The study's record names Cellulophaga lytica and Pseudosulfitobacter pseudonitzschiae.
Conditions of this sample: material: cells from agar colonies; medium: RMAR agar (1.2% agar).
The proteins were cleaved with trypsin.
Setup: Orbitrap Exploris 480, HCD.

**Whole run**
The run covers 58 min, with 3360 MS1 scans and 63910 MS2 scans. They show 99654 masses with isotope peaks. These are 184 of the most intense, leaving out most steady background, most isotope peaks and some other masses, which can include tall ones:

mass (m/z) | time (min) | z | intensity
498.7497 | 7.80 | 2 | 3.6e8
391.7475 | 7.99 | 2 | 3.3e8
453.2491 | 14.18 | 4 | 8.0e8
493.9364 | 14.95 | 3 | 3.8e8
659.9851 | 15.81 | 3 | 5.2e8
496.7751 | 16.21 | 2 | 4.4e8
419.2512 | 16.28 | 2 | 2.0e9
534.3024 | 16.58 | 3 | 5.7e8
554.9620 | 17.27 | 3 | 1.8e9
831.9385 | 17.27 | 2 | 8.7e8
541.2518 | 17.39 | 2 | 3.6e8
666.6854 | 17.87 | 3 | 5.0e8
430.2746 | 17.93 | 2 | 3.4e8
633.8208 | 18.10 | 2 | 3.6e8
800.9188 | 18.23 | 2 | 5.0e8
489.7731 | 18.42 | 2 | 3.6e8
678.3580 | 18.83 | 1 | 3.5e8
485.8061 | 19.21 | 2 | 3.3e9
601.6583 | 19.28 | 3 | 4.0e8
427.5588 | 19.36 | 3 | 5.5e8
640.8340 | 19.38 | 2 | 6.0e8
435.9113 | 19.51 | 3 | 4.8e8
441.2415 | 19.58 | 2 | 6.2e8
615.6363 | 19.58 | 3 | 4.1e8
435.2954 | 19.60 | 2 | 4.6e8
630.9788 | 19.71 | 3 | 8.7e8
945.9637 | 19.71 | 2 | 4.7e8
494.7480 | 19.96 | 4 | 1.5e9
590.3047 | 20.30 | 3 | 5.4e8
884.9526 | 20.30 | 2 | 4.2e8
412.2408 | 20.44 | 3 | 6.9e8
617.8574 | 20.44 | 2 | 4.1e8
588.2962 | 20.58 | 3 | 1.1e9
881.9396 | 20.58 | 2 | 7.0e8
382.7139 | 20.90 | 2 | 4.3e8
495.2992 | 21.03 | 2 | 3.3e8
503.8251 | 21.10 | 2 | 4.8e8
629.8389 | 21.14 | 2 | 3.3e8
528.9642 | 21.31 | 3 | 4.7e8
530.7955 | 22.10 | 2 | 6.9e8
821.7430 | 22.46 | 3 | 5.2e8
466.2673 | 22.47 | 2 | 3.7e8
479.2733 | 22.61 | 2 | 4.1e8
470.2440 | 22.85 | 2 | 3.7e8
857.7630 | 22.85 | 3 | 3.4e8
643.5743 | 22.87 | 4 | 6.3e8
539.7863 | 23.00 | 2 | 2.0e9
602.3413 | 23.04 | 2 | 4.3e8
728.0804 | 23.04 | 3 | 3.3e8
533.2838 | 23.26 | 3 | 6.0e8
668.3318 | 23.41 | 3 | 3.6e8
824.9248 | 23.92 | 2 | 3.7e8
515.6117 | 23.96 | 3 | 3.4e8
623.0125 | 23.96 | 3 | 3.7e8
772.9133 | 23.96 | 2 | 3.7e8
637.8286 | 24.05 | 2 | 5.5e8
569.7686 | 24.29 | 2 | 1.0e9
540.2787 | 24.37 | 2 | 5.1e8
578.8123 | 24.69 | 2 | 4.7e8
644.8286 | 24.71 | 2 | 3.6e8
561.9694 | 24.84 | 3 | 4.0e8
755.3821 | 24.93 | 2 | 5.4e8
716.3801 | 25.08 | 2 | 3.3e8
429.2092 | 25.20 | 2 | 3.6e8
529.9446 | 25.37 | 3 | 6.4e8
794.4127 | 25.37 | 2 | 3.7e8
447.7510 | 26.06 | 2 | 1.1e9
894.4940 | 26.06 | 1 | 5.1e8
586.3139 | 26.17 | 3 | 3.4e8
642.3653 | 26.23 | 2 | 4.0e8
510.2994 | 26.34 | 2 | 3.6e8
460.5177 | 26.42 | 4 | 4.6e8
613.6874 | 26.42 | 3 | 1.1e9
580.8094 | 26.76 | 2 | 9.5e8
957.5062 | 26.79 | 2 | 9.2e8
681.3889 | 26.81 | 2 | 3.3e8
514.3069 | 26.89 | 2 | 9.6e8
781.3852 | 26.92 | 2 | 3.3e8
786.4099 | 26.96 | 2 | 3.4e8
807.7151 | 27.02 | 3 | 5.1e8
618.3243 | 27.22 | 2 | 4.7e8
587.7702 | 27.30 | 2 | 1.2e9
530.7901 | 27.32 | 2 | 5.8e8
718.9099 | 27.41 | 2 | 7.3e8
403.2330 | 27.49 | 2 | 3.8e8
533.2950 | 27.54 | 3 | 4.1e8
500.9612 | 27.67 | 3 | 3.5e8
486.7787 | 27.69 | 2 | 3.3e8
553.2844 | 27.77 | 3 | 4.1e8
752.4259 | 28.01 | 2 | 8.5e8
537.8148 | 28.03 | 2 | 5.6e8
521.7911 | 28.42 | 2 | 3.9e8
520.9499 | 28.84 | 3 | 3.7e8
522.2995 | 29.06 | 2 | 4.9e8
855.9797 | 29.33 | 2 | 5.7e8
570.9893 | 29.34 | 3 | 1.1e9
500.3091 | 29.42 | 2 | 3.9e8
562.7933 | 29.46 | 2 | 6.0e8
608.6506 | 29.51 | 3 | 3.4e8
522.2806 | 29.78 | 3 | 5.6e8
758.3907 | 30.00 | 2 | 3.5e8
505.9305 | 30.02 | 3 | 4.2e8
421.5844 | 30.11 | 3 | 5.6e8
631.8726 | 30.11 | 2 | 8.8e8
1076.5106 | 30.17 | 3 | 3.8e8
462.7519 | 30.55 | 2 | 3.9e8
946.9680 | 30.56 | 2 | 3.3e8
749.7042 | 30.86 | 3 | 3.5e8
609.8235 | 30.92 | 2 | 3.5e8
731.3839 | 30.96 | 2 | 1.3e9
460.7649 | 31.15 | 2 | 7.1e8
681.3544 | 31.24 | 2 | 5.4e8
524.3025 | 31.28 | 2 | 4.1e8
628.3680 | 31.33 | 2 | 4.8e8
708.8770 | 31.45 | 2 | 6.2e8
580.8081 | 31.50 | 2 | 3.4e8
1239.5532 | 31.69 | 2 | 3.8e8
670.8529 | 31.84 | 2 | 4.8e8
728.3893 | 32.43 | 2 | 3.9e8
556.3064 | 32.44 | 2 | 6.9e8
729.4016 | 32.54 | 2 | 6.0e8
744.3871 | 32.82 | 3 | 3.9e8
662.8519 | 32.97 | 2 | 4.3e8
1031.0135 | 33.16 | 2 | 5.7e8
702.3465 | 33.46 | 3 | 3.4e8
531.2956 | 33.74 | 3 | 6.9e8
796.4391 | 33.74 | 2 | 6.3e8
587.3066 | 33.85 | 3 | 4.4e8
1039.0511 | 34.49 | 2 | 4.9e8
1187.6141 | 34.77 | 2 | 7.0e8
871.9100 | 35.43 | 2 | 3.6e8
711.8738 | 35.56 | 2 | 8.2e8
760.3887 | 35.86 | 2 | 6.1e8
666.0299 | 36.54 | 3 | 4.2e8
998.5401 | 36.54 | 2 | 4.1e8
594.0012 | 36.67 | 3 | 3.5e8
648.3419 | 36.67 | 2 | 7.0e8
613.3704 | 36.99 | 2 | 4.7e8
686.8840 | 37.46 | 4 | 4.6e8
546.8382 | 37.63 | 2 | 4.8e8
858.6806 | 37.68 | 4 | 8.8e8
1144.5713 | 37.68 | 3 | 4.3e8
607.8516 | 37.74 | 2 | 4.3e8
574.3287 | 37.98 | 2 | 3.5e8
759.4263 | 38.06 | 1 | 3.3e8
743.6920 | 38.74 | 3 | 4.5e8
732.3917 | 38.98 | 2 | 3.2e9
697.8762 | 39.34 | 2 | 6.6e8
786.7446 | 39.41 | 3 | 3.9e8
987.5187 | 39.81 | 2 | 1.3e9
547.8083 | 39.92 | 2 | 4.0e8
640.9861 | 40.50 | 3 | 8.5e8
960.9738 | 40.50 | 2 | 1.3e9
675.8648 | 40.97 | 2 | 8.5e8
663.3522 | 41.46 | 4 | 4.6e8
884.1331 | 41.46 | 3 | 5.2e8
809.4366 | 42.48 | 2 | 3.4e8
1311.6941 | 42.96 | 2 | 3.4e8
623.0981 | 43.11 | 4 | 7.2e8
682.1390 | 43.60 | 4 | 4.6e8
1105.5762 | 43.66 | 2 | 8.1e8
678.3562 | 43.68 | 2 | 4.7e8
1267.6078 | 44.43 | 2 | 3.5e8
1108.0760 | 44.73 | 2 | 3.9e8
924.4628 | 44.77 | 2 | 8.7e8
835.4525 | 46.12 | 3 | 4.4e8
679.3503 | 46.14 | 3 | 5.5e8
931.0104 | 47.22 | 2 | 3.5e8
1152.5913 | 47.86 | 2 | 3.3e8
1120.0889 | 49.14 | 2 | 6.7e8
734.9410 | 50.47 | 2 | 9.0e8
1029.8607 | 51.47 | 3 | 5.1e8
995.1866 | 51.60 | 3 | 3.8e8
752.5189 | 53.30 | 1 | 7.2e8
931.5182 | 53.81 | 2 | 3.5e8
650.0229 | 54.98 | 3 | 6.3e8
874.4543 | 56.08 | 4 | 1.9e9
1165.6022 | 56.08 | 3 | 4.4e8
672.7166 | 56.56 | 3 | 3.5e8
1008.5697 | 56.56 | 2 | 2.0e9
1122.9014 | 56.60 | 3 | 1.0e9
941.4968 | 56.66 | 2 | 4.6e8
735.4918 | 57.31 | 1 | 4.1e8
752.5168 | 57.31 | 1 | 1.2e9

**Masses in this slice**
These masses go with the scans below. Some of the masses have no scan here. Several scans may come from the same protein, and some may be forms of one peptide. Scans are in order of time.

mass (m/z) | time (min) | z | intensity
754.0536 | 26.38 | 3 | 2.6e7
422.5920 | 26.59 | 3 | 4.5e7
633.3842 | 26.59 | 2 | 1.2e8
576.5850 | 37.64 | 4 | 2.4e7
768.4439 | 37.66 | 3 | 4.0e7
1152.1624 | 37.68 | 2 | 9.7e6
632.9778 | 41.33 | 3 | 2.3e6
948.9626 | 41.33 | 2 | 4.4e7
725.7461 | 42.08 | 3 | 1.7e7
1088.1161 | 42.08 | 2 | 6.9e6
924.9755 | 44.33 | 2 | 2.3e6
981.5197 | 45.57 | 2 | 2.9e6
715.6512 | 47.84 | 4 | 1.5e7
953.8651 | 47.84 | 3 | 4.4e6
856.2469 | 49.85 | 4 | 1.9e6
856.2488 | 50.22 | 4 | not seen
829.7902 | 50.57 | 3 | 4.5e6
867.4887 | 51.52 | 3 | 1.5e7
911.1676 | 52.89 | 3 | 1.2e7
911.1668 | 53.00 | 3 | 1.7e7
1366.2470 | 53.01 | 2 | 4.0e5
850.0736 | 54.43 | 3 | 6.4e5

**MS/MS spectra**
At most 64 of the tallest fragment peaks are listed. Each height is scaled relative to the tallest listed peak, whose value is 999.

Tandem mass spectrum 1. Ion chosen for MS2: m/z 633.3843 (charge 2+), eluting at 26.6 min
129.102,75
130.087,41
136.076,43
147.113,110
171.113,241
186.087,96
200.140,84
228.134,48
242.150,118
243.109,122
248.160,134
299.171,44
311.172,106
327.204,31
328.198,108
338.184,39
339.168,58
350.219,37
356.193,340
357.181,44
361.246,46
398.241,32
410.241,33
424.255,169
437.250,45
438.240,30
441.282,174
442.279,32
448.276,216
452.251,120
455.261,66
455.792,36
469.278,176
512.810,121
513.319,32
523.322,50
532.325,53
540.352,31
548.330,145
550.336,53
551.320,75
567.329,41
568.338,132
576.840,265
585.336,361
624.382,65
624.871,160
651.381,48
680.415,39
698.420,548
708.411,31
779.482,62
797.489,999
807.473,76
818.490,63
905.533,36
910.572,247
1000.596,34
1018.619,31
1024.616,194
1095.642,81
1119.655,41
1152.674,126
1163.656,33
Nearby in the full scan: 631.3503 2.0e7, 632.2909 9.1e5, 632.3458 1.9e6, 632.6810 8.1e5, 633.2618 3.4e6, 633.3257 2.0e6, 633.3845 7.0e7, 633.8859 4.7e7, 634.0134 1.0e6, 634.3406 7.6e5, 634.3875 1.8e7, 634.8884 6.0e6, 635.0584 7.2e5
Candidate sequences:
- LGANIVIHSLTK (near certain, 99%)
Peak identities: y1 (147.11), y2 (248.16), y3 (361.25), y4 (448.28), y5 (585.34), y6 (698.42), y7 (797.49), y8 (910.57), y8^2+ (455.79), y9 (1024.62), y9^2+ (512.81), y10^2+ (548.33), y11 (1152.67), y11^2+ (576.84), b2 (171.11), b3 (242.15), b4 (356.19), b5 (469.28), b8 (818.49), b11 (1119.66), y1-H2O (129.10), y1-NH3 (130.09), y5-H2O (567.33), y6-H2O (680.42), y7-H2O (779.48), b4-H2O (338.18), b4-NH3 (339.17), b5-NH3 (452.25), b6-H2O (550.34), b6-NH3 (551.32), b10-H2O (1000.60), a4 (328.20), a5 (441.28), parent-H2O^2+ (624.38), parent-NH3^2+ (624.87), internal AN (186.09), internal NI-CO (200.14), internal NI (228.13), internal GAN (243.11), internal ANI (299.17), internal NIV (327.20), internal VIH (350.22), internal ANIV (398.24), internal VIHS (437.25)

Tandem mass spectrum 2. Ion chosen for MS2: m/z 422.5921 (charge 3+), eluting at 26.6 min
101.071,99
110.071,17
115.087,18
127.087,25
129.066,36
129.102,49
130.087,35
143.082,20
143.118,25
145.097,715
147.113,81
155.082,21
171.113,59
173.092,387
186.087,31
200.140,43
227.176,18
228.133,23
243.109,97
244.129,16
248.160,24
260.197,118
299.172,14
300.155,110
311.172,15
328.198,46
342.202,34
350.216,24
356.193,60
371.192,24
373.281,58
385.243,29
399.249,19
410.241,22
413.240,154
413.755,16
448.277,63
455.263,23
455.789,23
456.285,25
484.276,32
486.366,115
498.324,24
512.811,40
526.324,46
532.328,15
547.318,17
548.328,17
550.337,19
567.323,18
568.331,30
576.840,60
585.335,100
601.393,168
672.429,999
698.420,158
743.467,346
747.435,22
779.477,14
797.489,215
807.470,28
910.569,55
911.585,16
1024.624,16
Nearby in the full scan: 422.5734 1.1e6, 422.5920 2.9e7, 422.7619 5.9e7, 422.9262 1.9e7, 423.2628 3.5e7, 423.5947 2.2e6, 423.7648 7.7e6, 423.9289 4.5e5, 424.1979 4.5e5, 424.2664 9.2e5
The same neutral mass as scan 1, in a different charge state and at about the same time. The peaks in common include scan 1's y6, y7, y8, y8^2+, y9, y9^2+, y10^2+ and y11^2+.
Candidate sequences:
- LGANIVIHSLTK (near certain, 99%)
Peak identities: y1 (147.11), y2 (248.16), y4 (448.28), y5 (585.34), y6 (698.42), y7 (797.49), y7^2+ (399.25), y8 (910.57), y8^2+ (455.79), y9 (1024.62), y9^2+ (512.81), y10^2+ (548.33), y11^2+ (576.84), b2 (171.11), b4 (356.19), y1-H2O (129.10), y1-NH3 (130.09), y5-H2O (567.32), y7-H2O (779.48), y11-NH3^2+ (568.33), b6-H2O (550.34), a2 (143.12), a4 (328.20), internal GAN (243.11), internal ANI (299.17), internal VIH (350.22), imm. H (110.07)

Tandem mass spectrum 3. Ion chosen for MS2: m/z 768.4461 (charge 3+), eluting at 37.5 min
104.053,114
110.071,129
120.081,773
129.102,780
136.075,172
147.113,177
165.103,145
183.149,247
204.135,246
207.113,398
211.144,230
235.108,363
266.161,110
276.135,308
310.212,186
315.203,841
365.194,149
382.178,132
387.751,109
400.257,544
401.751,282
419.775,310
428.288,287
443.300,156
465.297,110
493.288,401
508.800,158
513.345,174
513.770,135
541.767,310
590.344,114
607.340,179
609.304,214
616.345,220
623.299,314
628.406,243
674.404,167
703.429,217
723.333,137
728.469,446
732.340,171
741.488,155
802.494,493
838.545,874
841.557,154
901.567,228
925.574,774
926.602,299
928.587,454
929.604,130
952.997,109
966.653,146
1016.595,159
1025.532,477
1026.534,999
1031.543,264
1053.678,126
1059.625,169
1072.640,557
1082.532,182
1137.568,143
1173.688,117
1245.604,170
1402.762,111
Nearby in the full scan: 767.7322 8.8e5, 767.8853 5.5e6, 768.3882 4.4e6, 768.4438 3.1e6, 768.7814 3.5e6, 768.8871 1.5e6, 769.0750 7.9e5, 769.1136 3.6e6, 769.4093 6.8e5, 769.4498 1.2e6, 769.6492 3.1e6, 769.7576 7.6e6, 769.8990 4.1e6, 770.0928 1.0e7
Candidate sequences:
- KHNIPLVVDNTFSPLSILPAK (near certain, 99%)
Peak identities: y1 (147.11), y3 (315.20), y4 (428.29), y6 (628.41), y7 (741.49), y8 (838.55), y8^2+ (419.78), y9 (925.57), y10 (1072.64), y11 (1173.69), y13 (1402.76), b2 (266.16), b4 (493.29), b5 (590.34), b6 (703.43), b7 (802.49), b7^2+ (401.75), b8 (901.57), b9 (1016.60), b9^2+ (508.80), b11^2+ (616.35), y1-H2O (129.10), b11-H2O^2+ (607.34), a4 (465.30), internal IP-CO (183.15), internal FS-CO (207.11), internal IP (211.14), internal FS (235.11), internal PLV (310.21), internal HNI (365.19), imm. H (110.07), imm. F (120.08)

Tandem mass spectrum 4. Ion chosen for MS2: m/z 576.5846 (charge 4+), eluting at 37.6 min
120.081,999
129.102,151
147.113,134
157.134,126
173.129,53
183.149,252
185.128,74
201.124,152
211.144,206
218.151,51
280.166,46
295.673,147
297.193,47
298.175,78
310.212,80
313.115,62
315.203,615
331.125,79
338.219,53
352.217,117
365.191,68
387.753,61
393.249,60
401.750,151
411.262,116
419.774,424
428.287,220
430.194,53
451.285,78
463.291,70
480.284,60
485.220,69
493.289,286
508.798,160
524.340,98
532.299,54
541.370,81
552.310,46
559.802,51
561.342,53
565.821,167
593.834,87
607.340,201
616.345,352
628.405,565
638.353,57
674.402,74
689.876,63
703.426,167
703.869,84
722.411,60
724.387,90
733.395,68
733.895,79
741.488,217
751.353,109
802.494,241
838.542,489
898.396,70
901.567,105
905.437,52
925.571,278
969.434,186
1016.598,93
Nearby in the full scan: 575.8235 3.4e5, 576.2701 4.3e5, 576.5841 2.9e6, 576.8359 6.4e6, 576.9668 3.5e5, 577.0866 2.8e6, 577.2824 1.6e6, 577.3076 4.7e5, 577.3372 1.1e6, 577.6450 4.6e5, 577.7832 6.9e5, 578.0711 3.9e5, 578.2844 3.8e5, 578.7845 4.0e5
The same neutral mass as scan 3, in a different charge state and at about the same time. The peaks in common include that scan's y1, y3, y4, y6, y7, y8, y8^2+ and y9.
Candidate sequences:
- KHNIPLVVDNTFSPLSILPAK (near certain, 99%)
Peak identities: y1 (147.11), y2 (218.15), y3 (315.20), y4 (428.29), y5 (541.37), y6 (628.41), y7 (741.49), y8 (838.54), y8^2+ (419.77), y9 (925.57), y9^2+ (463.29), b4 (493.29), b5^2+ (295.67), b6 (703.43), b6^2+ (352.22), b7 (802.49), b7^2+ (401.75), b8 (901.57), b8^2+ (451.29), b9 (1016.60), b9^2+ (508.80), b10^2+ (565.82), b11^2+ (616.35), b12^2+ (689.88), b13^2+ (733.40), y1-H2O (129.10), y2-NH3 (201.12), y3-H2O (297.19), y3-NH3 (298.18), y4-NH3 (411.26), y5-NH3 (524.34), b11-H2O^2+ (607.34), b13-H2O^2+ (724.39), internal IP-CO (183.15), internal IP (211.14), internal PLV (310.21), internal DNT-H2O (313.12), internal DNT (331.13), internal HNI (365.19), internal VDNT (430.19), internal PLVVDN (638.35), imm. F (120.08), b13^2+ isotope (733.90)

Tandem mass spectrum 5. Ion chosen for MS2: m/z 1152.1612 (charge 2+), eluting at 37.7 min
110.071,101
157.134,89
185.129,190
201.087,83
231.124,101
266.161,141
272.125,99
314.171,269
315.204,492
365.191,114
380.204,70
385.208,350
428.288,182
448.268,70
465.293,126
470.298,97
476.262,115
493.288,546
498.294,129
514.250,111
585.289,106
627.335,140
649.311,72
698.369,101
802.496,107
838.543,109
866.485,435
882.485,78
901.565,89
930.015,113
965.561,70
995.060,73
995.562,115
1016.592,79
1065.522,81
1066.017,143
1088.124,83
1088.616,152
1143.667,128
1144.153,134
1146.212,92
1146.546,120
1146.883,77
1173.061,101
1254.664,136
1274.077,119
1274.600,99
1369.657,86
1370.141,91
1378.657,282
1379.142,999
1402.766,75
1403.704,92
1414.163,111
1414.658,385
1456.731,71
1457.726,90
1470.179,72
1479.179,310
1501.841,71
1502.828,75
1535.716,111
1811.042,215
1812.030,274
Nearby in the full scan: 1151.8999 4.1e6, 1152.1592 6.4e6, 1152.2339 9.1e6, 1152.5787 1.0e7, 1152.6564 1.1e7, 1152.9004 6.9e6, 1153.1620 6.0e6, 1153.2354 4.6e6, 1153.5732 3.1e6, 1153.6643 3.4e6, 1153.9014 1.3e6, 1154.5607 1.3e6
The same neutral mass as scan 4, at another charge and at about the same time. Recurring here: scan 4's b4, b7, b8, b9, y3, y4 and y8.
Candidate sequences:
- KHNIPLVVDNTFSPLSILPAK (near certain, 99%)
Peak identities: y3 (315.20), y4 (428.29), y8 (838.54), y13 (1402.77), y14 (1501.84), y17 (1811.04), y20^2+ (1088.12), b2 (266.16), b3 (380.20), b4 (493.29), b7 (802.50), b8 (901.57), b9 (1016.59), b18^2+ (995.06), b4-NH3 (476.26), b17-NH3^2+ (930.02), a4 (465.29), parent-NH3^2+ (1143.67), internal VVD (314.17), internal SPLS (385.21), imm. H (110.07), b18^2+ isotope (995.56), y17 isotope (1812.03)

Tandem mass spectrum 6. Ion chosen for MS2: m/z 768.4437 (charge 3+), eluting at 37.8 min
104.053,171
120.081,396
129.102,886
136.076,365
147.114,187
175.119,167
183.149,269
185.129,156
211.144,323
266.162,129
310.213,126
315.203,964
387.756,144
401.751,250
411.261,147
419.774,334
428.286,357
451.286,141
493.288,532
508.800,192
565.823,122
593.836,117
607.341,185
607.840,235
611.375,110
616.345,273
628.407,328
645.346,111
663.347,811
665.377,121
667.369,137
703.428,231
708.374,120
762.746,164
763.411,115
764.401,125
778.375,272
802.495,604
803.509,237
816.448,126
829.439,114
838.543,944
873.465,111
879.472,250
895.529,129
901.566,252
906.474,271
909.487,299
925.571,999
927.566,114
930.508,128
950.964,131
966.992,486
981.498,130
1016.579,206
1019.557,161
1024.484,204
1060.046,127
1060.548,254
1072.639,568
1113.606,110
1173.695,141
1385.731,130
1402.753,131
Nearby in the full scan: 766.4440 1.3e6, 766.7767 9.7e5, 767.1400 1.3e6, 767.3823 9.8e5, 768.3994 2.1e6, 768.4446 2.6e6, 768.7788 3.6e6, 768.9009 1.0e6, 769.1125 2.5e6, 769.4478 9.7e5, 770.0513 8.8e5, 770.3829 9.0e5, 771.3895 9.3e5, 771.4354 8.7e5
Same neutral mass as scan 4, in a different charge state and at about the same time. Shared peaks include scan 4's b11^2+, y1, y3, y4, y6, y8, y8^2+ and y9.
Candidate sequences:
- KHNIPLVVDNTFSPLSILPAK (near certain, 99%)
Peak identities: y1 (147.11), y3 (315.20), y4 (428.29), y6 (628.41), y8 (838.54), y8^2+ (419.77), y9 (925.57), y10 (1072.64), y11 (1173.70), y13 (1402.75), b2 (266.16), b4 (493.29), b6 (703.43), b7 (802.50), b7^2+ (401.75), b8 (901.57), b8^2+ (451.29), b9 (1016.58), b9^2+ (508.80), b10^2+ (565.82), b11^2+ (616.35), y1-H2O (129.10), y4-NH3 (411.26), y6-NH3 (611.38), y13-NH3 (1385.73), b10-NH3 (1113.61), b11-H2O^2+ (607.34), b11-NH3^2+ (607.84), b16-NH3^2+ (873.47), internal IP-CO (183.15), internal IP (211.14), internal PLV (310.21), imm. F (120.08)

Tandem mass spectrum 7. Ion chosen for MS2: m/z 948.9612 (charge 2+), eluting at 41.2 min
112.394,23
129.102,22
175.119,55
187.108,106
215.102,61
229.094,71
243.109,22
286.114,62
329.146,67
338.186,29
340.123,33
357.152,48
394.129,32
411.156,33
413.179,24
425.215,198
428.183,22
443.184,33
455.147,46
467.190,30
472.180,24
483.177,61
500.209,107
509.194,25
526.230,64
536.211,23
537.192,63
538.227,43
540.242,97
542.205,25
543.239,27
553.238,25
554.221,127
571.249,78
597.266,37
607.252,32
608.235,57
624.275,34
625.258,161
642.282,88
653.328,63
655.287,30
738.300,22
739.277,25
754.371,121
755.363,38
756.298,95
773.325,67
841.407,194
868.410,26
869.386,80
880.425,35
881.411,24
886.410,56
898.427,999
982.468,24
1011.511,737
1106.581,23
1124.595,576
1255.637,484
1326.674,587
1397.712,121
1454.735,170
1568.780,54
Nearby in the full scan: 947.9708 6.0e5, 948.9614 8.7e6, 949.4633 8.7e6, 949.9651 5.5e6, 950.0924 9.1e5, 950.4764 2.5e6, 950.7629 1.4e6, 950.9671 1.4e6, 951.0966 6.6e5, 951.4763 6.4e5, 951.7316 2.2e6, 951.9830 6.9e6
Candidate sequences:
- DVNNGAAMLLGSTLDSYR (near certain, 99%)
Peak identities: y1 (175.12), y2 (338.19), y3 (425.22), y4 (540.24), y5 (653.33), y6 (754.37), y7 (841.41), y8 (898.43), y9 (1011.51), y10 (1124.60), y11 (1255.64), y12 (1326.67), y13 (1397.71), y14 (1454.74), y15 (1568.78), b2 (215.10), b3 (329.15), b4 (443.18), b5 (500.21), b6 (571.25), b7 (642.28), b8 (773.33), b9 (886.41), y8-H2O (880.43), y10-H2O (1106.58), b6-H2O (553.24), b6-NH3 (554.22), b7-H2O (624.28), b7-NH3 (625.26), b8-NH3 (756.30), b9-NH3 (869.39), b10-NH3 (982.47), a2 (187.11), internal NN (229.09), internal NGA (243.11), internal NNG (286.11), internal NNGA (357.15)

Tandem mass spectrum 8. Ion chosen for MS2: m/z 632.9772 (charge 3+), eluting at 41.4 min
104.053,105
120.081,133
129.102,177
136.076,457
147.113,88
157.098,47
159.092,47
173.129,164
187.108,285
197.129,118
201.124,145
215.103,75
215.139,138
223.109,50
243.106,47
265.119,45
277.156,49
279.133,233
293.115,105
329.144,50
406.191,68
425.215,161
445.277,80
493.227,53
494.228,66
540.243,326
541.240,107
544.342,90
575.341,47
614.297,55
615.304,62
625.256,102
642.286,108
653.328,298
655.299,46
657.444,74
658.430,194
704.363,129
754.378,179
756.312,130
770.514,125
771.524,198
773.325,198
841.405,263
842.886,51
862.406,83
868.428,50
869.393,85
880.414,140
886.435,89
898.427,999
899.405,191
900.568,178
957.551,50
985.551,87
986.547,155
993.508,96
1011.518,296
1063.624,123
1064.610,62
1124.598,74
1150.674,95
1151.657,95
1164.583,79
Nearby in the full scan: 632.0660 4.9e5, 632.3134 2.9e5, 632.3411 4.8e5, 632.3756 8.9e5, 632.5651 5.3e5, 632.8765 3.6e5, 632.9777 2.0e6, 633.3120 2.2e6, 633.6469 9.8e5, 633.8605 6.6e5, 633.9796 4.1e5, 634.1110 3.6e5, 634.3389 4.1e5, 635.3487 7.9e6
Same neutral mass as scan 7, at another charge and at about the same time. The peaks in common include scan 7's y3, y4, y5, y6, y7, y8, y9 and y10.
Candidate sequences:
- DVNNGAAMLLGSTLDSYR (near certain, 99%)
Peak identities: y3 (425.22), y4 (540.24), y5 (653.33), y6 (754.38), y7 (841.41), y8 (898.43), y9 (1011.52), y10 (1124.60), b2 (215.10), b3 (329.14), b7 (642.29), b8 (773.33), y8-H2O (880.41), y9-H2O (993.51), b7-NH3 (625.26), b9-NH3 (869.39), a2 (187.11), internal TL-H2O (197.13), internal TL (215.14), imm. M (104.05), imm. Y (136.08)

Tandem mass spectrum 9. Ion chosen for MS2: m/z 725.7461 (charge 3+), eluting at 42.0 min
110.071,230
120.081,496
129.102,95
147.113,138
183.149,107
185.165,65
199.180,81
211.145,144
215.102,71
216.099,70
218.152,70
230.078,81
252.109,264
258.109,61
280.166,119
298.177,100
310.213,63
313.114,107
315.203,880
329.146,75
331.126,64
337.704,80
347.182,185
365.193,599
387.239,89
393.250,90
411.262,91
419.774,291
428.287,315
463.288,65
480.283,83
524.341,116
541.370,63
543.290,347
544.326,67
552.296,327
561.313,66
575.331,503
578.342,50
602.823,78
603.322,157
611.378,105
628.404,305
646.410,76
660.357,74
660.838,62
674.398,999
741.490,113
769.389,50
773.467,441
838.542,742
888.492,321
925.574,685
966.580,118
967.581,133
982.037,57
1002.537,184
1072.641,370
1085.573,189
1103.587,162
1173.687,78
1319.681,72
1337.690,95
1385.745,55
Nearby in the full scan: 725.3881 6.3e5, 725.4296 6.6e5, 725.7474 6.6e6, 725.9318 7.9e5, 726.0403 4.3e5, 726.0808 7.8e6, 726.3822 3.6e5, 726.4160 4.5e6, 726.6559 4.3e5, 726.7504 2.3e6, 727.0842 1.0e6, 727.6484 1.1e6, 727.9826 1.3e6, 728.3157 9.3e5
Relative to scan 5, the neutral mass is about 128.09 Da lighter. Shared peaks include scan 5's y3, y4 and y8. Shifted by that mass: scan 5's b3 to 252.11 (b2 here), b4 to 365.19 (b3 here), b7 to 674.40 (b6 here), b8 to 773.47 (b7 here), b9 to 888.49 (b8 here).
Candidate sequences:
- HNIPLVVDNTFSPLSILPAK (near certain, 99%)
Peak identities: y1 (147.11), y2 (218.15), y3 (315.20), y4 (428.29), y5 (541.37), y6 (628.40), y7 (741.49), y8 (838.54), y8^2+ (419.77), y9 (925.57), y9^2+ (463.29), y10 (1072.64), y11 (1173.69), b2 (252.11), b3 (365.19), b5 (575.33), b6 (674.40), b6^2+ (337.70), b7 (773.47), b7^2+ (387.24), b8 (888.49), b9 (1002.54), b10 (1103.59), b10^2+ (552.30), b12 (1337.69), y1-H2O (129.10), y3-NH3 (298.18), y4-NH3 (411.26), y5-NH3 (524.34), y6-NH3 (611.38), y11-H2O^2+ (578.34), b3-H2O (347.18), b10-H2O (1085.57), b10-H2O^2+ (543.29), b12-H2O (1319.68), b12-NH3^2+ (660.84), internal IP-CO (183.15), internal IP (211.15), internal VD (215.10), internal NT (216.10), internal DN (230.08), internal PLV (310.21), internal DNT-H2O (313.11), internal VDN (329.15), internal DNT (331.13), imm. H (110.07), imm. F (120.08)

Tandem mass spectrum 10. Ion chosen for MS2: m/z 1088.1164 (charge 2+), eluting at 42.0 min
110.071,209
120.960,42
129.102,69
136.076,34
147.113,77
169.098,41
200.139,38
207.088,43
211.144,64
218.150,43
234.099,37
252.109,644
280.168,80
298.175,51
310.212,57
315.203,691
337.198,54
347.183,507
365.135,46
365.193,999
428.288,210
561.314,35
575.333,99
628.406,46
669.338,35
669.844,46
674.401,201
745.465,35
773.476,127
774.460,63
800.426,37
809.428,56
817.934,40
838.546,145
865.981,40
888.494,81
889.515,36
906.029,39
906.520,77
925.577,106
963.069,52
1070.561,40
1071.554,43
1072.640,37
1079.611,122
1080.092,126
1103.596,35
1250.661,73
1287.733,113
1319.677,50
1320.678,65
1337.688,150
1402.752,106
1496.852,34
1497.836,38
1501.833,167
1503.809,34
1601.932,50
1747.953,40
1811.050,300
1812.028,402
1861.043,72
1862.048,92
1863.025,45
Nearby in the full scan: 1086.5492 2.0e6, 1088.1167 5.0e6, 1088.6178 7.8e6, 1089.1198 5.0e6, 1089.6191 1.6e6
Same neutral mass as scan 9, in a different charge state and at about the same time. Recurring here: scan 9's y1, y2, y3, y4, y6, y8, y9 and y10.
Candidate sequences:
- HNIPLVVDNTFSPLSILPAK (near certain, 99%)
Peak identities: y1 (147.11), y2 (218.15), y3 (315.20), y4 (428.29), y6 (628.41), y8 (838.55), y9 (925.58), y10 (1072.64), y12 (1287.73), y13 (1402.75), y14 (1501.83), y17 (1811.05), y17^2+ (906.03), b2 (252.11), b3 (365.19), b5 (575.33), b6 (674.40), b7 (773.48), b8 (888.49), b10 (1103.60), b11 (1250.66), b12 (1337.69), b12^2+ (669.34), b15^2+ (817.93), b16 (1747.95), b17 (1861.04), y1-H2O (129.10), y2-H2O (200.14), y3-NH3 (298.18), b2-H2O (234.10), b3-H2O (347.18), b12-H2O (1319.68), b12-NH3 (1320.68), b15-NH3^2+ (809.43), a3 (337.20), parent-NH3^2+ (1079.61), internal PA (169.10), internal IP (211.14), internal PLV (310.21), imm. H (110.07), b12^2+ isotope (669.84), b17 isotope (1862.05)

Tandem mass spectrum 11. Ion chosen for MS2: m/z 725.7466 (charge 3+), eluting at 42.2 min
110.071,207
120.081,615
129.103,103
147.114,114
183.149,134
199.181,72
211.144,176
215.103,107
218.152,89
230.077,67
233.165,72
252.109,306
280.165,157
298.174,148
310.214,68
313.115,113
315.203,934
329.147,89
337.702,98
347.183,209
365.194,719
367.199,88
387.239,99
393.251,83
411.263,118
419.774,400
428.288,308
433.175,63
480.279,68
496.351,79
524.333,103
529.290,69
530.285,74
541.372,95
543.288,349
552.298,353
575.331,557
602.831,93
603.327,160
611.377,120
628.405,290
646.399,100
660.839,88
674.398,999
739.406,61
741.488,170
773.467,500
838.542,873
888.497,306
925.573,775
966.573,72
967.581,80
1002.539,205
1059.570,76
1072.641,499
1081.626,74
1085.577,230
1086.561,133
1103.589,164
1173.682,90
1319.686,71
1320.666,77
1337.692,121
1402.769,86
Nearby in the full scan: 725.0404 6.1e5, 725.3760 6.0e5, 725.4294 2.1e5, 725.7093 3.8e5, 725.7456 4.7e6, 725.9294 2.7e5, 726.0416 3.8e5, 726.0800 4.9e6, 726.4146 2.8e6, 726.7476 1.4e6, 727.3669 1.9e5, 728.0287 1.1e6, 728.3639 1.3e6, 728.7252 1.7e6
Same neutral mass as scan 10, in a different charge state and at about the same time. The peaks in common include that scan's y2, y3, y4, y6, y8, y9, y10 and y13.
Candidate sequences:
- HNIPLVVDNTFSPLSILPAK (near certain, 99%)
Peak identities: y1 (147.11), y2 (218.15), y3 (315.20), y4 (428.29), y5 (541.37), y6 (628.41), y7 (741.49), y8 (838.54), y8^2+ (419.77), y9 (925.57), y10 (1072.64), y11 (1173.68), y13 (1402.77), b2 (252.11), b3 (365.19), b5 (575.33), b6 (674.40), b6^2+ (337.70), b7 (773.47), b7^2+ (387.24), b8 (888.50), b9 (1002.54), b10 (1103.59), b10^2+ (552.30), b12 (1337.69), y1-H2O (129.10), y3-NH3 (298.17), y4-NH3 (411.26), y6-NH3 (611.38), b3-H2O (347.18), b10-H2O (1085.58), b10-NH3 (1086.56), b10-H2O^2+ (543.29), b12-H2O (1319.69), b12-NH3 (1320.67), b12-NH3^2+ (660.84), internal IP-CO (183.15), internal IP (211.14), internal VD (215.10), internal DN (230.08), internal PLV (310.21), internal VDN (329.15), imm. H (110.07), imm. F (120.08)

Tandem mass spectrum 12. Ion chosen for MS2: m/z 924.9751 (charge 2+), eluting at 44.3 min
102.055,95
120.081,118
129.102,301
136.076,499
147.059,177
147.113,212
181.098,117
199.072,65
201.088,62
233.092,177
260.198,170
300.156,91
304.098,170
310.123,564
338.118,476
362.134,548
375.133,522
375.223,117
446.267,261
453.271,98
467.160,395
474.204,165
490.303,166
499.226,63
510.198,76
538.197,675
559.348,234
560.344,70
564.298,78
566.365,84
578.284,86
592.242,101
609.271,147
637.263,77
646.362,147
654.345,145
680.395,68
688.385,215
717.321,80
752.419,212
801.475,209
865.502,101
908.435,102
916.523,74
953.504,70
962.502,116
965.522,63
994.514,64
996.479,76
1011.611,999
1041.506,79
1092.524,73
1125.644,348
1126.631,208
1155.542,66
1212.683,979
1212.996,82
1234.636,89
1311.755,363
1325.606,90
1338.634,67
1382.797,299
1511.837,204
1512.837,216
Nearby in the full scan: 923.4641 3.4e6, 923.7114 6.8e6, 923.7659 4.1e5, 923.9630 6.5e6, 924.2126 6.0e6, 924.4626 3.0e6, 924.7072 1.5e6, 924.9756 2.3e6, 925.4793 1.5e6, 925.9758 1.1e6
Candidate sequences:
- YC[+71.0371]EAVSNPLLEIADIK (very likely, 90%)
Peak identities: y1 (147.11), y2 (260.20), y3 (375.22), y4 (446.27), y5 (559.35), y6 (688.39), y7 (801.48), y9 (1011.61), y10 (1125.64), y11 (1212.68), y12 (1311.76), y13 (1382.80), y14 (1511.84), b2 (338.12), b3 (467.16), b4 (538.20), b5 (637.26), y1-H2O (129.10), a2 (310.12), a5 (609.27), internal EA (201.09), internal EAV (300.16), internal C[+71.0371]E (304.10), internal C[+71.0371]EA (375.13), internal PLLE (453.27), internal C[+71.0371]EAV (474.20), imm. E (102.06), imm. Y (136.08), y14 isotope (1512.84)

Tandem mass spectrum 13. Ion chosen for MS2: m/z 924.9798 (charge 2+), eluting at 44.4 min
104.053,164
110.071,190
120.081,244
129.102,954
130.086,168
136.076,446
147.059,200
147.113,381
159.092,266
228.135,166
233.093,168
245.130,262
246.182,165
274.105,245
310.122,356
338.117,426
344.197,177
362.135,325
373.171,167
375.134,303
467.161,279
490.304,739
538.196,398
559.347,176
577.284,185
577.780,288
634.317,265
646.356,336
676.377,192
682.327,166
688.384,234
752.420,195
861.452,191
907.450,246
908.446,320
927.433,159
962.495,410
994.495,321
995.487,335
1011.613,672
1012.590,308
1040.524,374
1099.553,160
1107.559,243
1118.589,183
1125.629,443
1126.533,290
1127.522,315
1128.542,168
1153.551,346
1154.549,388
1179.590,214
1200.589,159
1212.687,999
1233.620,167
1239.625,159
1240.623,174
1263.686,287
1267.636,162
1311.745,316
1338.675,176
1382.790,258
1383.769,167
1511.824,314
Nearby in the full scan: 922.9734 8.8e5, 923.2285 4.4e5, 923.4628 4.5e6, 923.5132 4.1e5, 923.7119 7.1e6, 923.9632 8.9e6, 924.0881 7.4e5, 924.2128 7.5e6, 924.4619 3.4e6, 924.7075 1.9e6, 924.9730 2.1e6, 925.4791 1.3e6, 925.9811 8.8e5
Same precursor as scan 12 and at about the same time. Recurring here: that scan's y5, y6, y9, y10, y11, y12, y13 and y14.
Candidate sequences:
- YC[+71.0371]EAVSNPLLEIADIK (very likely, 90%)
Peak identities: y1 (147.11), y5 (559.35), y6 (688.38), y9 (1011.61), y10 (1125.63), y11 (1212.69), y12 (1311.75), y13 (1382.79), y14 (1511.82), b2 (338.12), b3 (467.16), b4 (538.20), y1-H2O (129.10), y1-NH3 (130.09), a2 (310.12), internal C[+71.0371]EA (375.13), imm. Y (136.08)

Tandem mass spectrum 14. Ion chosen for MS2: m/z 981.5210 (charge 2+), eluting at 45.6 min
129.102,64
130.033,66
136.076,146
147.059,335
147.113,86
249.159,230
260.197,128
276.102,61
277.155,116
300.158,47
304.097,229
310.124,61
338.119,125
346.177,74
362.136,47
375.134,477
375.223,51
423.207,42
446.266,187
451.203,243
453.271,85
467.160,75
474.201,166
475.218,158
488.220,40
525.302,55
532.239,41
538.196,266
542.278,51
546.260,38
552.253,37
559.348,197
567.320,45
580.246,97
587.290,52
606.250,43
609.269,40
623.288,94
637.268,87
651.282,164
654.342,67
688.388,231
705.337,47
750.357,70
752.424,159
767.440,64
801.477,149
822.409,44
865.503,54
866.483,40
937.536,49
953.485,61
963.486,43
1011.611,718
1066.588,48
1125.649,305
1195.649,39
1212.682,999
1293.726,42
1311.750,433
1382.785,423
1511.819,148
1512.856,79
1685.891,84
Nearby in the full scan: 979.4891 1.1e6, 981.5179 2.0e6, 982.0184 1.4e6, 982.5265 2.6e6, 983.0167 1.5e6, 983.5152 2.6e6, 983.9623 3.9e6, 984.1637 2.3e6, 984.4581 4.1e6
Compared with scan 13, the neutral mass is about 113.08 Da heavier. Shared peaks include scan 13's y5, y6, y9, y10, y11, y12, y13 and y14. Moved by the same mass: that scan's b2 to 451.20 (b3 here), b3 to 580.25 (b4 here), b4 to 651.28 (b5 here).
Candidate sequences:
- IYC[+71.0371]EAVSNPLLEIADIK (very likely, 90%)
Peak identities: y1 (147.11), y2 (260.20), y3 (375.22), y4 (446.27), y5 (559.35), y6 (688.39), y7 (801.48), y9 (1011.61), y10 (1125.65), y11 (1212.68), y12 (1311.75), y13 (1382.79), y14 (1511.82), y15 (1685.89), b2 (277.16), b3 (451.20), b4 (580.25), b5 (651.28), b6 (750.36), y1-H2O (129.10), y11-NH3 (1195.65), y12-H2O (1293.73), a2 (249.16), a3 (423.21), a4 (552.25), a5 (623.29), internal C[+71.0371]E-CO (276.10), internal EAV (300.16), internal C[+71.0371]E (304.10), internal YC[+71.0371]-CO (310.12), internal YC[+71.0371] (338.12), internal C[+71.0371]EA (375.13), internal PLLE (453.27), internal YC[+71.0371]E (467.16), internal C[+71.0371]EAV (474.20), internal YC[+71.0371]EA (538.20), imm. Y (136.08)

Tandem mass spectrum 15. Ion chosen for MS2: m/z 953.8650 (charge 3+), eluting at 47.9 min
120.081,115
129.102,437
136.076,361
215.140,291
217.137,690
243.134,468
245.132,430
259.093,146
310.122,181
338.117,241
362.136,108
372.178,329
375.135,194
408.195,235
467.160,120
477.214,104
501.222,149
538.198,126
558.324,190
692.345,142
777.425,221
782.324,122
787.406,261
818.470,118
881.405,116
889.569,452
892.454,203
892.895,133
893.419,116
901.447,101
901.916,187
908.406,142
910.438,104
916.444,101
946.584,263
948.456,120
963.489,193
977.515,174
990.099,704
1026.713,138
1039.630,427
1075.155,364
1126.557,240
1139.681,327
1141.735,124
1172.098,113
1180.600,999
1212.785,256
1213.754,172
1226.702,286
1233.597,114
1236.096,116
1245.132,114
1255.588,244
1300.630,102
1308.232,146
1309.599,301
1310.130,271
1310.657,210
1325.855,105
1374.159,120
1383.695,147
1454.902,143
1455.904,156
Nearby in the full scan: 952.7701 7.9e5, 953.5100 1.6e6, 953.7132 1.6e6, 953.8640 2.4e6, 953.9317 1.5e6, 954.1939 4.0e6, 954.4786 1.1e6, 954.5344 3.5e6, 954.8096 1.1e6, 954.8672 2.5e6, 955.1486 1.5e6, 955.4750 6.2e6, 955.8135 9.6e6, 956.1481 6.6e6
Candidate sequences:
- MIYC[+71.0371]EAVSNPLLEIADIKALAALAKK (very likely, 90%)
Peak identities: y10 (1026.71), y11 (1141.74), y12 (1212.79), y13 (1325.86), y14 (1454.90), y17^2+ (889.57), y18^2+ (946.58), y19^2+ (990.10), y20^2+ (1039.63), y21^2+ (1075.16), y22^2+ (1139.68), y23^2+ (1226.70), y24^2+ (1308.23), b2 (245.13), b3 (408.20), b6 (782.32), b7 (881.41), y1-H2O (129.10), a2 (217.14), internal C[+71.0371]EA (375.14), internal YC[+71.0371]E (467.16), internal YC[+71.0371]EA (538.20), imm. Y (136.08), y14 isotope (1455.90)

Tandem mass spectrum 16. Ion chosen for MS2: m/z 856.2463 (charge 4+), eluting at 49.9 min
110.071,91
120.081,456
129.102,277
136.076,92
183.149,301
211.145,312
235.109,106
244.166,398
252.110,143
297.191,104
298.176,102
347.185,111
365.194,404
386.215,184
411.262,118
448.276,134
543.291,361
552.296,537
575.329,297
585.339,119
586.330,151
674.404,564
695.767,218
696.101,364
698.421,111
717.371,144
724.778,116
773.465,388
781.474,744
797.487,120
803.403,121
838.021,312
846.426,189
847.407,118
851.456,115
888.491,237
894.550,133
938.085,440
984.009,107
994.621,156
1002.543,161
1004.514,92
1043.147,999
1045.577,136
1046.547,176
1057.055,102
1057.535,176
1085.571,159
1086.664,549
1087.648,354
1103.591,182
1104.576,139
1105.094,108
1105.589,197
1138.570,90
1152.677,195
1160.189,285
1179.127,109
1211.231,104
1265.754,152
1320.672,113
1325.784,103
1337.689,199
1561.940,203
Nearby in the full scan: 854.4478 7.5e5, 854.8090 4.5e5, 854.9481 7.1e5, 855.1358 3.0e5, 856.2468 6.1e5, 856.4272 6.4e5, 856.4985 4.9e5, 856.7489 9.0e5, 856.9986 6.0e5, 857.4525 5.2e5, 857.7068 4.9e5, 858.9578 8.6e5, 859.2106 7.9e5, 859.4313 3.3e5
Compared with scan 10, the neutral mass is about 1246.74 Da heavier. Shared peaks include scan 10's b2, b3, b5, b6, b7, b8, b10 and b12. Shifted by that mass: that scan's y3 to 1561.94 (y15 here).
Candidate sequences:
- HNIPLVVDNTFSPLSILPAKLGANIVIHSLTK (near certain, 99%)
Peak identities: y4 (448.28), y5 (585.34), y6 (698.42), y7 (797.49), y11 (1152.68), y12 (1265.75), y15 (1561.94), y15^2+ (781.47), y16^2+ (838.02), y17^2+ (894.55), y18^2+ (938.09), y19^2+ (994.62), y20^2+ (1043.15), y20^3+ (695.77), y21^2+ (1086.66), y21^3+ (724.78), y22^2+ (1160.19), b2 (252.11), b3 (365.19), b5 (575.33), b6 (674.40), b7 (773.47), b8 (888.49), b9 (1002.54), b10 (1103.59), b10^2+ (552.30), b12 (1337.69), y1-H2O (129.10), b3-H2O (347.19), b10-H2O (1085.57), b10-H2O^2+ (543.29), b12-NH3 (1320.67), internal IP-CO (183.15), internal IP (211.15), internal FS (235.11), internal PAK (297.19), internal SPL (298.18), internal PLSI (411.26), imm. H (110.07), imm. F (120.08), y20^3+ isotope (696.10)

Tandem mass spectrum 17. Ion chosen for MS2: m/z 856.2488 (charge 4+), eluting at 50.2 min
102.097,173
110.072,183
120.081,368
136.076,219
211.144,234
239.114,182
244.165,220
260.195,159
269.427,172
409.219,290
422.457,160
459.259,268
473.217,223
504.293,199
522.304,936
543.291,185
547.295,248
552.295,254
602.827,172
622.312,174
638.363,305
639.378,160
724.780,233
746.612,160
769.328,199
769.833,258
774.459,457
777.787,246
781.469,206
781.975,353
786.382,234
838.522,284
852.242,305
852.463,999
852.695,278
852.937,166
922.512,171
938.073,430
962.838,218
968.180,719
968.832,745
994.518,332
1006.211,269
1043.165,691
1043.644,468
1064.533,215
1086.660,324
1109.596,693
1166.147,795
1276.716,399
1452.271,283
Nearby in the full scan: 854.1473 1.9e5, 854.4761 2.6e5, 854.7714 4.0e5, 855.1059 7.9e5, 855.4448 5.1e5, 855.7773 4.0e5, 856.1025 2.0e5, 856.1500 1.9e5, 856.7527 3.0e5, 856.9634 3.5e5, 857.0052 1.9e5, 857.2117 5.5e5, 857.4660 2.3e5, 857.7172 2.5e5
Same precursor as scan 16 and at about the same time. Recurring here: scan 16's b10^2+, y15^2+, y18^2+, y21^2+ and y21^3+.
Candidate sequences:
- HNIPLVVDNTFSPLSILPAKLGANIVIHSLTK (toss-up, 60%)
Peak identities: y15^2+ (781.47), y18^2+ (938.07), y21^2+ (1086.66), y21^3+ (724.78), b10^2+ (552.30), y9-NH3^2+ (504.29), b10-H2O^2+ (543.29), imm. H (110.07), imm. F (120.08), y15^2+ isotope (781.98)

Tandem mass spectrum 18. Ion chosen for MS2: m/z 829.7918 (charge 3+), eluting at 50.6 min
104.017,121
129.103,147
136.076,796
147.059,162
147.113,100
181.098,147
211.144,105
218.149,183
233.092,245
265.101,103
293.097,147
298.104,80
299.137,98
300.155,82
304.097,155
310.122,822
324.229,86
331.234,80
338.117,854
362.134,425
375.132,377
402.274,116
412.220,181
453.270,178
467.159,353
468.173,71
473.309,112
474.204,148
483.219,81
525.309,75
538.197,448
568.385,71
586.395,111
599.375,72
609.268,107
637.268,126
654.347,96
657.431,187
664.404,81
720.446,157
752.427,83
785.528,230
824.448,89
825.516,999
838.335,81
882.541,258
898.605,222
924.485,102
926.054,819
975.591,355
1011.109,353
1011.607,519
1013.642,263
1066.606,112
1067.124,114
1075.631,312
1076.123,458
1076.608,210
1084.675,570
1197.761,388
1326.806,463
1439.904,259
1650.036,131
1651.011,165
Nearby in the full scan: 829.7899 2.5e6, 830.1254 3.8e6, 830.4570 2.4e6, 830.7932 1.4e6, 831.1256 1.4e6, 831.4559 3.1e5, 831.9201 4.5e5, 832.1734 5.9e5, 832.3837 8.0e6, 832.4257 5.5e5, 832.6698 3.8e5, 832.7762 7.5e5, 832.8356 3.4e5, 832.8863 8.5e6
Relative to scan 13, this peptide measures about 638.41 Da heavier. Recurring here: that scan's b2, b3, b4 and y1. Shifted by that mass: scan 13's y5 to 1197.76 (y12 here), y6 to 1326.81 (y13 here), y9 to 1650.04 (y16 here).
Candidate sequences:
- YC[+71.0371]EAVSNPLLEIADIKALAALAK (very likely, 90%)
Peak identities: y1 (147.11), y2 (218.15), y3 (331.23), y4 (402.27), y5 (473.31), y6 (586.40), y7 (657.43), y8 (785.53), y9 (898.61), y10 (1013.64), y11 (1084.68), y12 (1197.76), y12^2+ (599.38), y13 (1326.81), y14 (1439.90), y14^2+ (720.45), y16 (1650.04), y16^2+ (825.52), y17^2+ (882.54), y18^2+ (926.05), y19^2+ (975.59), y20^2+ (1011.11), y21^2+ (1075.63), b2 (338.12), b3 (467.16), b4 (538.20), b5 (637.27), b7 (838.34), y1-H2O (129.10), y21-NH3^2+ (1067.12), a2 (310.12), a5 (609.27), internal PL (211.14), internal SNP (299.14), internal EAV (300.16), internal C[+71.0371]E (304.10), internal PLL (324.23), internal C[+71.0371]EA (375.13), internal SNPL (412.22), internal PLLE (453.27), internal C[+71.0371]EAV (474.20), imm. Y (136.08), y20^2+ isotope (1011.61), y21^2+ isotope (1076.12)

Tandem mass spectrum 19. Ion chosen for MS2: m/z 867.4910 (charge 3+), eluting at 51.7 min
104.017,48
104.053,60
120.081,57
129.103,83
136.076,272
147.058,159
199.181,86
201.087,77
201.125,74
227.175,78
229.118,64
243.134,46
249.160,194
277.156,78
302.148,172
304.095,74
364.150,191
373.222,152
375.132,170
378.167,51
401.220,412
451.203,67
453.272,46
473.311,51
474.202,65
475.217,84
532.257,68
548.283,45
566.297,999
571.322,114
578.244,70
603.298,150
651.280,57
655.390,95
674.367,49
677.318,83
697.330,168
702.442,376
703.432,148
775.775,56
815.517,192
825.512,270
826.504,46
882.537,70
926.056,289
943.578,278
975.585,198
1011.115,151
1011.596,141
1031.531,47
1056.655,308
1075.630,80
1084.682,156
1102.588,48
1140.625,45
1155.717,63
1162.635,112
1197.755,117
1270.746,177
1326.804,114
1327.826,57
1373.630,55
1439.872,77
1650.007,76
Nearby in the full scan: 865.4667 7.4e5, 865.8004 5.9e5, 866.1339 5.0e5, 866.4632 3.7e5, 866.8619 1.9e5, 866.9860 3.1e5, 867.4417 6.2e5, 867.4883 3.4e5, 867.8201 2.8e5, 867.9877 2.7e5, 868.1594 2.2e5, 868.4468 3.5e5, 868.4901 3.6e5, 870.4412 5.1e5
Against scan 18, this peptide measures about 113.10 Da heavier. The peaks in common include scan 18's y13, y16, y16^2+, y17^2+, y18^2+, y19^2+, y20^2+ and y21^2+. Moved by the same mass: that scan's b4 to 651.28 (b5 here).
Candidate sequences:
- IYC[+71.0371]EAVSNPLLEIADIKALAALAK (very likely, 90%)
Peak identities: y5 (473.31), y11 (1084.68), y12 (1197.76), y13 (1326.80), y14 (1439.87), y16 (1650.01), y16^2+ (825.51), y17^2+ (882.54), y18^2+ (926.06), y19^2+ (975.59), y20^2+ (1011.12), y21^2+ (1075.63), y22^2+ (1162.64), b2 (277.16), b3 (451.20), b5 (651.28), y1-H2O (129.10), y2-NH3 (201.13), y13-NH3^2+ (655.39), a2 (249.16), internal C[+71.0371]EA (375.13), internal PLLE (453.27), internal C[+71.0371]EAV (474.20), imm. Y (136.08)

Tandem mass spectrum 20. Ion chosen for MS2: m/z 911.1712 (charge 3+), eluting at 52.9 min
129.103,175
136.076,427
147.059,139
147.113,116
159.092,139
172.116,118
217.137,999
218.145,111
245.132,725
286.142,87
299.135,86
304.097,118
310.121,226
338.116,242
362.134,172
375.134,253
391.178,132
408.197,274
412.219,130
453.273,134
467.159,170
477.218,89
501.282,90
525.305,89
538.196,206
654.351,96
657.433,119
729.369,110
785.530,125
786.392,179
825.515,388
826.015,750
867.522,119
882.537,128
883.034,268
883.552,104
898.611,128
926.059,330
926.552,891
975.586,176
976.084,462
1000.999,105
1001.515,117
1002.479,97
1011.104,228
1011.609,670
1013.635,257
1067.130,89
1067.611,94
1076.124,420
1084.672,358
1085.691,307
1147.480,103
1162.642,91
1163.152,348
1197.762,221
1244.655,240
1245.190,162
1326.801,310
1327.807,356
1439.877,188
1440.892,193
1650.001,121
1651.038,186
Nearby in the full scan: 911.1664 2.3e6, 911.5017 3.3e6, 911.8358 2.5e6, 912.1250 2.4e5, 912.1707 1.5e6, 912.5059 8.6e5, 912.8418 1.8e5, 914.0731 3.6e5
Against scan 15, the neutral mass is about 128.08 Da lighter. Shared peaks include scan 15's b2 and b3. Moved by the same mass, divided by the ion's charge: scan 15's y10 to 898.61 (y9 here), y11 to 1013.64 (y10 here), y13 to 1197.76 (y12 here), y14 to 1326.80 (y13 here), y17^2+ to 825.52 (y16^2+ here).
Candidate sequences:
- MIYC[+71.0371]EAVSNPLLEIADIKALAALAK (very likely, 90%)
Peak identities: y1 (147.11), y7 (657.43), y8 (785.53), y9 (898.61), y10 (1013.64), y11 (1084.67), y12 (1197.76), y13 (1326.80), y14 (1439.88), y16^2+ (825.52), y17^2+ (882.54), y18^2+ (926.06), y19^2+ (975.59), y20^2+ (1011.10), y22^2+ (1162.64), b2 (245.13), b3 (408.20), y1-H2O (129.10), a2 (217.14), internal SNP (299.14), internal C[+71.0371]EA (375.13), internal SNPL (412.22), internal PLLE (453.27), internal YC[+71.0371]E (467.16), internal YC[+71.0371]EA (538.20), imm. Y (136.08), y16^2+ isotope (826.02), y17^2+ isotope (883.03), y13 isotope (1327.81), y14 isotope (1440.89)

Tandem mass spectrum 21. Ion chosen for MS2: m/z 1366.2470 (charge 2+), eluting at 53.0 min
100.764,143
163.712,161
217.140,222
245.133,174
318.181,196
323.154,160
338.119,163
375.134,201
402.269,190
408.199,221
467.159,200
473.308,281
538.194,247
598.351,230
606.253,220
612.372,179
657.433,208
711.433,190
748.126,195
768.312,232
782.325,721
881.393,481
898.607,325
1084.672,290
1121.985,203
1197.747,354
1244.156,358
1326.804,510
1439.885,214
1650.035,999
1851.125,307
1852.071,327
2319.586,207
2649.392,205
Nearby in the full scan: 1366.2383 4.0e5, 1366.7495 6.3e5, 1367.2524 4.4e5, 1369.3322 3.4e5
Same neutral mass as scan 20, at another charge and at about the same time. Shared peaks include scan 20's b2, b3, y7, y9, y11, y12, y13 and y14.
Candidate sequences:
- MIYC[+71.0371]EAVSNPLLEIADIKALAALAK (very likely, 90%)
Peak identities: y4 (402.27), y5 (473.31), y7 (657.43), y9 (898.61), y11 (1084.67), y12 (1197.75), y13 (1326.80), y14 (1439.89), y16 (1650.04), y18 (1851.13), b2 (245.13), b3 (408.20), b6 (782.33), b7 (881.39), y14-H2O^2+ (711.43), a2 (217.14), internal YC[+71.0371] (338.12), internal C[+71.0371]EA (375.13), internal YC[+71.0371]E (467.16), internal YC[+71.0371]EA (538.19)

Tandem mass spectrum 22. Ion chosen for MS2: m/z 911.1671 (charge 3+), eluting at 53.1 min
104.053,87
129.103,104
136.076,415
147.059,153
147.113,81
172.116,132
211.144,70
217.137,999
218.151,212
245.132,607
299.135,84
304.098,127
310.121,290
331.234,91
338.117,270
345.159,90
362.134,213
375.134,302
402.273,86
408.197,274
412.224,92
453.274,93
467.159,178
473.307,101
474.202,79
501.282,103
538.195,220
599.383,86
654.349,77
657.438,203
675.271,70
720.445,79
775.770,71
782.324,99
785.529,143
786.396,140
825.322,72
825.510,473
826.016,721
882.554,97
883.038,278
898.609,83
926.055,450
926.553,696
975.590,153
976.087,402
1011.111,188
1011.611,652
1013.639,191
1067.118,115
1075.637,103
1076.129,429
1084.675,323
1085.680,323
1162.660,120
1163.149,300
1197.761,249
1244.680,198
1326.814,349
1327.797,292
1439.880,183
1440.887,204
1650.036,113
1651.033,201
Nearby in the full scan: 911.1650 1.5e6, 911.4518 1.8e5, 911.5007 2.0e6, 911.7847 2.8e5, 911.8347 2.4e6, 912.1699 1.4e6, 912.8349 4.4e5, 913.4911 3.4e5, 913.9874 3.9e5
The same neutral mass as scan 21, in a different charge state and at about the same time. The peaks in common include scan 21's y5, y7, y9, y11, y12, y13, y14 and y16.
Candidate sequences:
- MIYC[+71.0371]EAVSNPLLEIADIKALAALAK (very likely, 90%)
Peak identities: y1 (147.11), y2 (218.15), y3 (331.23), y4 (402.27), y5 (473.31), y7 (657.44), y8 (785.53), y9 (898.61), y10 (1013.64), y11 (1084.68), y12 (1197.76), y12^2+ (599.38), y13 (1326.81), y14 (1439.88), y14^2+ (720.45), y16 (1650.04), y16^2+ (825.51), y18^2+ (926.06), y19^2+ (975.59), y20^2+ (1011.11), y21^2+ (1075.64), y22^2+ (1162.66), b2 (245.13), b3 (408.20), b6 (782.32), y1-H2O (129.10), y21-NH3^2+ (1067.12), a2 (217.14), internal PL (211.14), internal SNP (299.14), internal C[+71.0371]E (304.10), internal YC[+71.0371]-CO (310.12), internal YC[+71.0371] (338.12), internal C[+71.0371]EA (375.13), internal SNPL (412.22), internal PLLE (453.27), internal YC[+71.0371]E (467.16), internal C[+71.0371]EAV (474.20), internal YC[+71.0371]EA (538.20), imm. M (104.05), imm. Y (136.08), y16^2+ isotope (826.02), y18^2+ isotope (926.55), y11 isotope (1085.68), y14 isotope (1440.89), y16 isotope (1651.03)

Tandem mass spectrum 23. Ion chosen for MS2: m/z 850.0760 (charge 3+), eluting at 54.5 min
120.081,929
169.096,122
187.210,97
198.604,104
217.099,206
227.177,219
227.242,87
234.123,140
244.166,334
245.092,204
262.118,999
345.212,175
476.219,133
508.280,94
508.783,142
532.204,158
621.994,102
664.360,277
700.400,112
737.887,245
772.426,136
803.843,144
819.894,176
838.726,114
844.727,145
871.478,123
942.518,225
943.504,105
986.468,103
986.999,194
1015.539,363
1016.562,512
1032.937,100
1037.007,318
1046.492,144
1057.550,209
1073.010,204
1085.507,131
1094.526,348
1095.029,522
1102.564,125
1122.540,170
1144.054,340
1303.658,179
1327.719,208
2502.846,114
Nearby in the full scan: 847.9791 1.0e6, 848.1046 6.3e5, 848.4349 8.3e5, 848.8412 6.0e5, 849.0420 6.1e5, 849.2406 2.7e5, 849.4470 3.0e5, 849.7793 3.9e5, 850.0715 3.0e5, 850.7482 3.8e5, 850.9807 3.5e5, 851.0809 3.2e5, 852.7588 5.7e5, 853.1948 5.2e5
Candidate sequences:
- FNVDTSFVDITTIDAVENAITPK plus a calcium ion in place of two protons (+37.947 Da), site not determined (very likely, 90%)
Peak identities: y2 (244.17), y3 (345.21), y7 (772.43), y8 (871.48), y9 (942.52), y10 (1057.55), y15^2+ (819.89), y18^2+ (986.47), y19^2+ (1037.01), y20^2+ (1094.53), y21^2+ (1144.05), b2 (262.12), b4 (476.22), y20-H2O^2+ (1085.51), b2-NH3 (245.09), a2 (234.12), imm. F (120.08), y20^2+ isotope (1095.03)

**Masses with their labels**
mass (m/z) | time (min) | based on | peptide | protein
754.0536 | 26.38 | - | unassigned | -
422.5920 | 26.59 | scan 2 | LGANIVIHSLTK | Cystathionine gamma-lyase (F0RCW0)
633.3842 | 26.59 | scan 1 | LGANIVIHSLTK | Cystathionine gamma-lyase (F0RCW0)
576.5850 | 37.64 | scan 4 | KHNIPLVVDNTFSPLSILPAK | Cystathionine gamma-lyase (F0RCW0)
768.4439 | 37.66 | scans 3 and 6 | KHNIPLVVDNTFSPLSILPAK | Cystathionine gamma-lyase (F0RCW0)
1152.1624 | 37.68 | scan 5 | KHNIPLVVDNTFSPLSILPAK | Cystathionine gamma-lyase (F0RCW0)
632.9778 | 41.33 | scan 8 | DVNNGAAMLLGSTLDSYR | Cystathionine gamma-lyase (F0RCW0)
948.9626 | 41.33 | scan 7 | DVNNGAAMLLGSTLDSYR | Cystathionine gamma-lyase (F0RCW0)
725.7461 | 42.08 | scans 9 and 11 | HNIPLVVDNTFSPLSILPAK | Cystathionine gamma-lyase (F0RCW0)
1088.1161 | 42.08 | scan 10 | HNIPLVVDNTFSPLSILPAK | Cystathionine gamma-lyase (F0RCW0)
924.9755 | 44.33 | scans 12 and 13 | YC[+71.0371]EAVSNPLLEIADIK | Cystathionine gamma-lyase (F0RCW0)
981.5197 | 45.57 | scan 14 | IYC[+71.0371]EAVSNPLLEIADIK | Cystathionine gamma-lyase (F0RCW0)
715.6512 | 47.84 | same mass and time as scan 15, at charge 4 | MIYC[+71.0371]EAVSNPLLEIADIKALAALAKK | Cystathionine gamma-lyase (F0RCW0)
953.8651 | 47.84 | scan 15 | MIYC[+71.0371]EAVSNPLLEIADIKALAALAKK | Cystathionine gamma-lyase (F0RCW0)
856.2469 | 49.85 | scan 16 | HNIPLVVDNTFSPLSILPAKLGANIVIHSLTK | Cystathionine gamma-lyase (F0RCW0)
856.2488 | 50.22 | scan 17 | HNIPLVVDNTFSPLSILPAKLGANIVIHSLTK (uncertain) | Cystathionine gamma-lyase (F0RCW0), if the peptide is right
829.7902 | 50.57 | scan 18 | YC[+71.0371]EAVSNPLLEIADIKALAALAK | Cystathionine gamma-lyase (F0RCW0)
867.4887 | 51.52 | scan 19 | IYC[+71.0371]EAVSNPLLEIADIKALAALAK | Cystathionine gamma-lyase (F0RCW0)
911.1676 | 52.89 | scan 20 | MIYC[+71.0371]EAVSNPLLEIADIKALAALAK | Cystathionine gamma-lyase (F0RCW0)
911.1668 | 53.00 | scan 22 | MIYC[+71.0371]EAVSNPLLEIADIKALAALAK | Cystathionine gamma-lyase (F0RCW0)
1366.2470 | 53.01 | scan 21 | MIYC[+71.0371]EAVSNPLLEIADIKALAALAK | Cystathionine gamma-lyase (F0RCW0)
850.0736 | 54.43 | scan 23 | FNVDTSFVDITTIDAVENAITPK, carrying a calcium ion in place of two protons (+37.947 Da) at an undetermined site | Cystathionine gamma-lyase (F0RCW0)

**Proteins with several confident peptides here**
- Scans 1, 2, 3, 4, 5, 6, 7, 8, 9, 10, 11, 12, 13, 14, 15, 16, 18, 19, 20, 21, 22 and 23: 12 peptides of Cystathionine gamma-lyase (Celly_3025, F0RCW0). These scans cover residues 122-144, 147-204 and 229-246 of its 400 residues. Scan 17 may belong here too.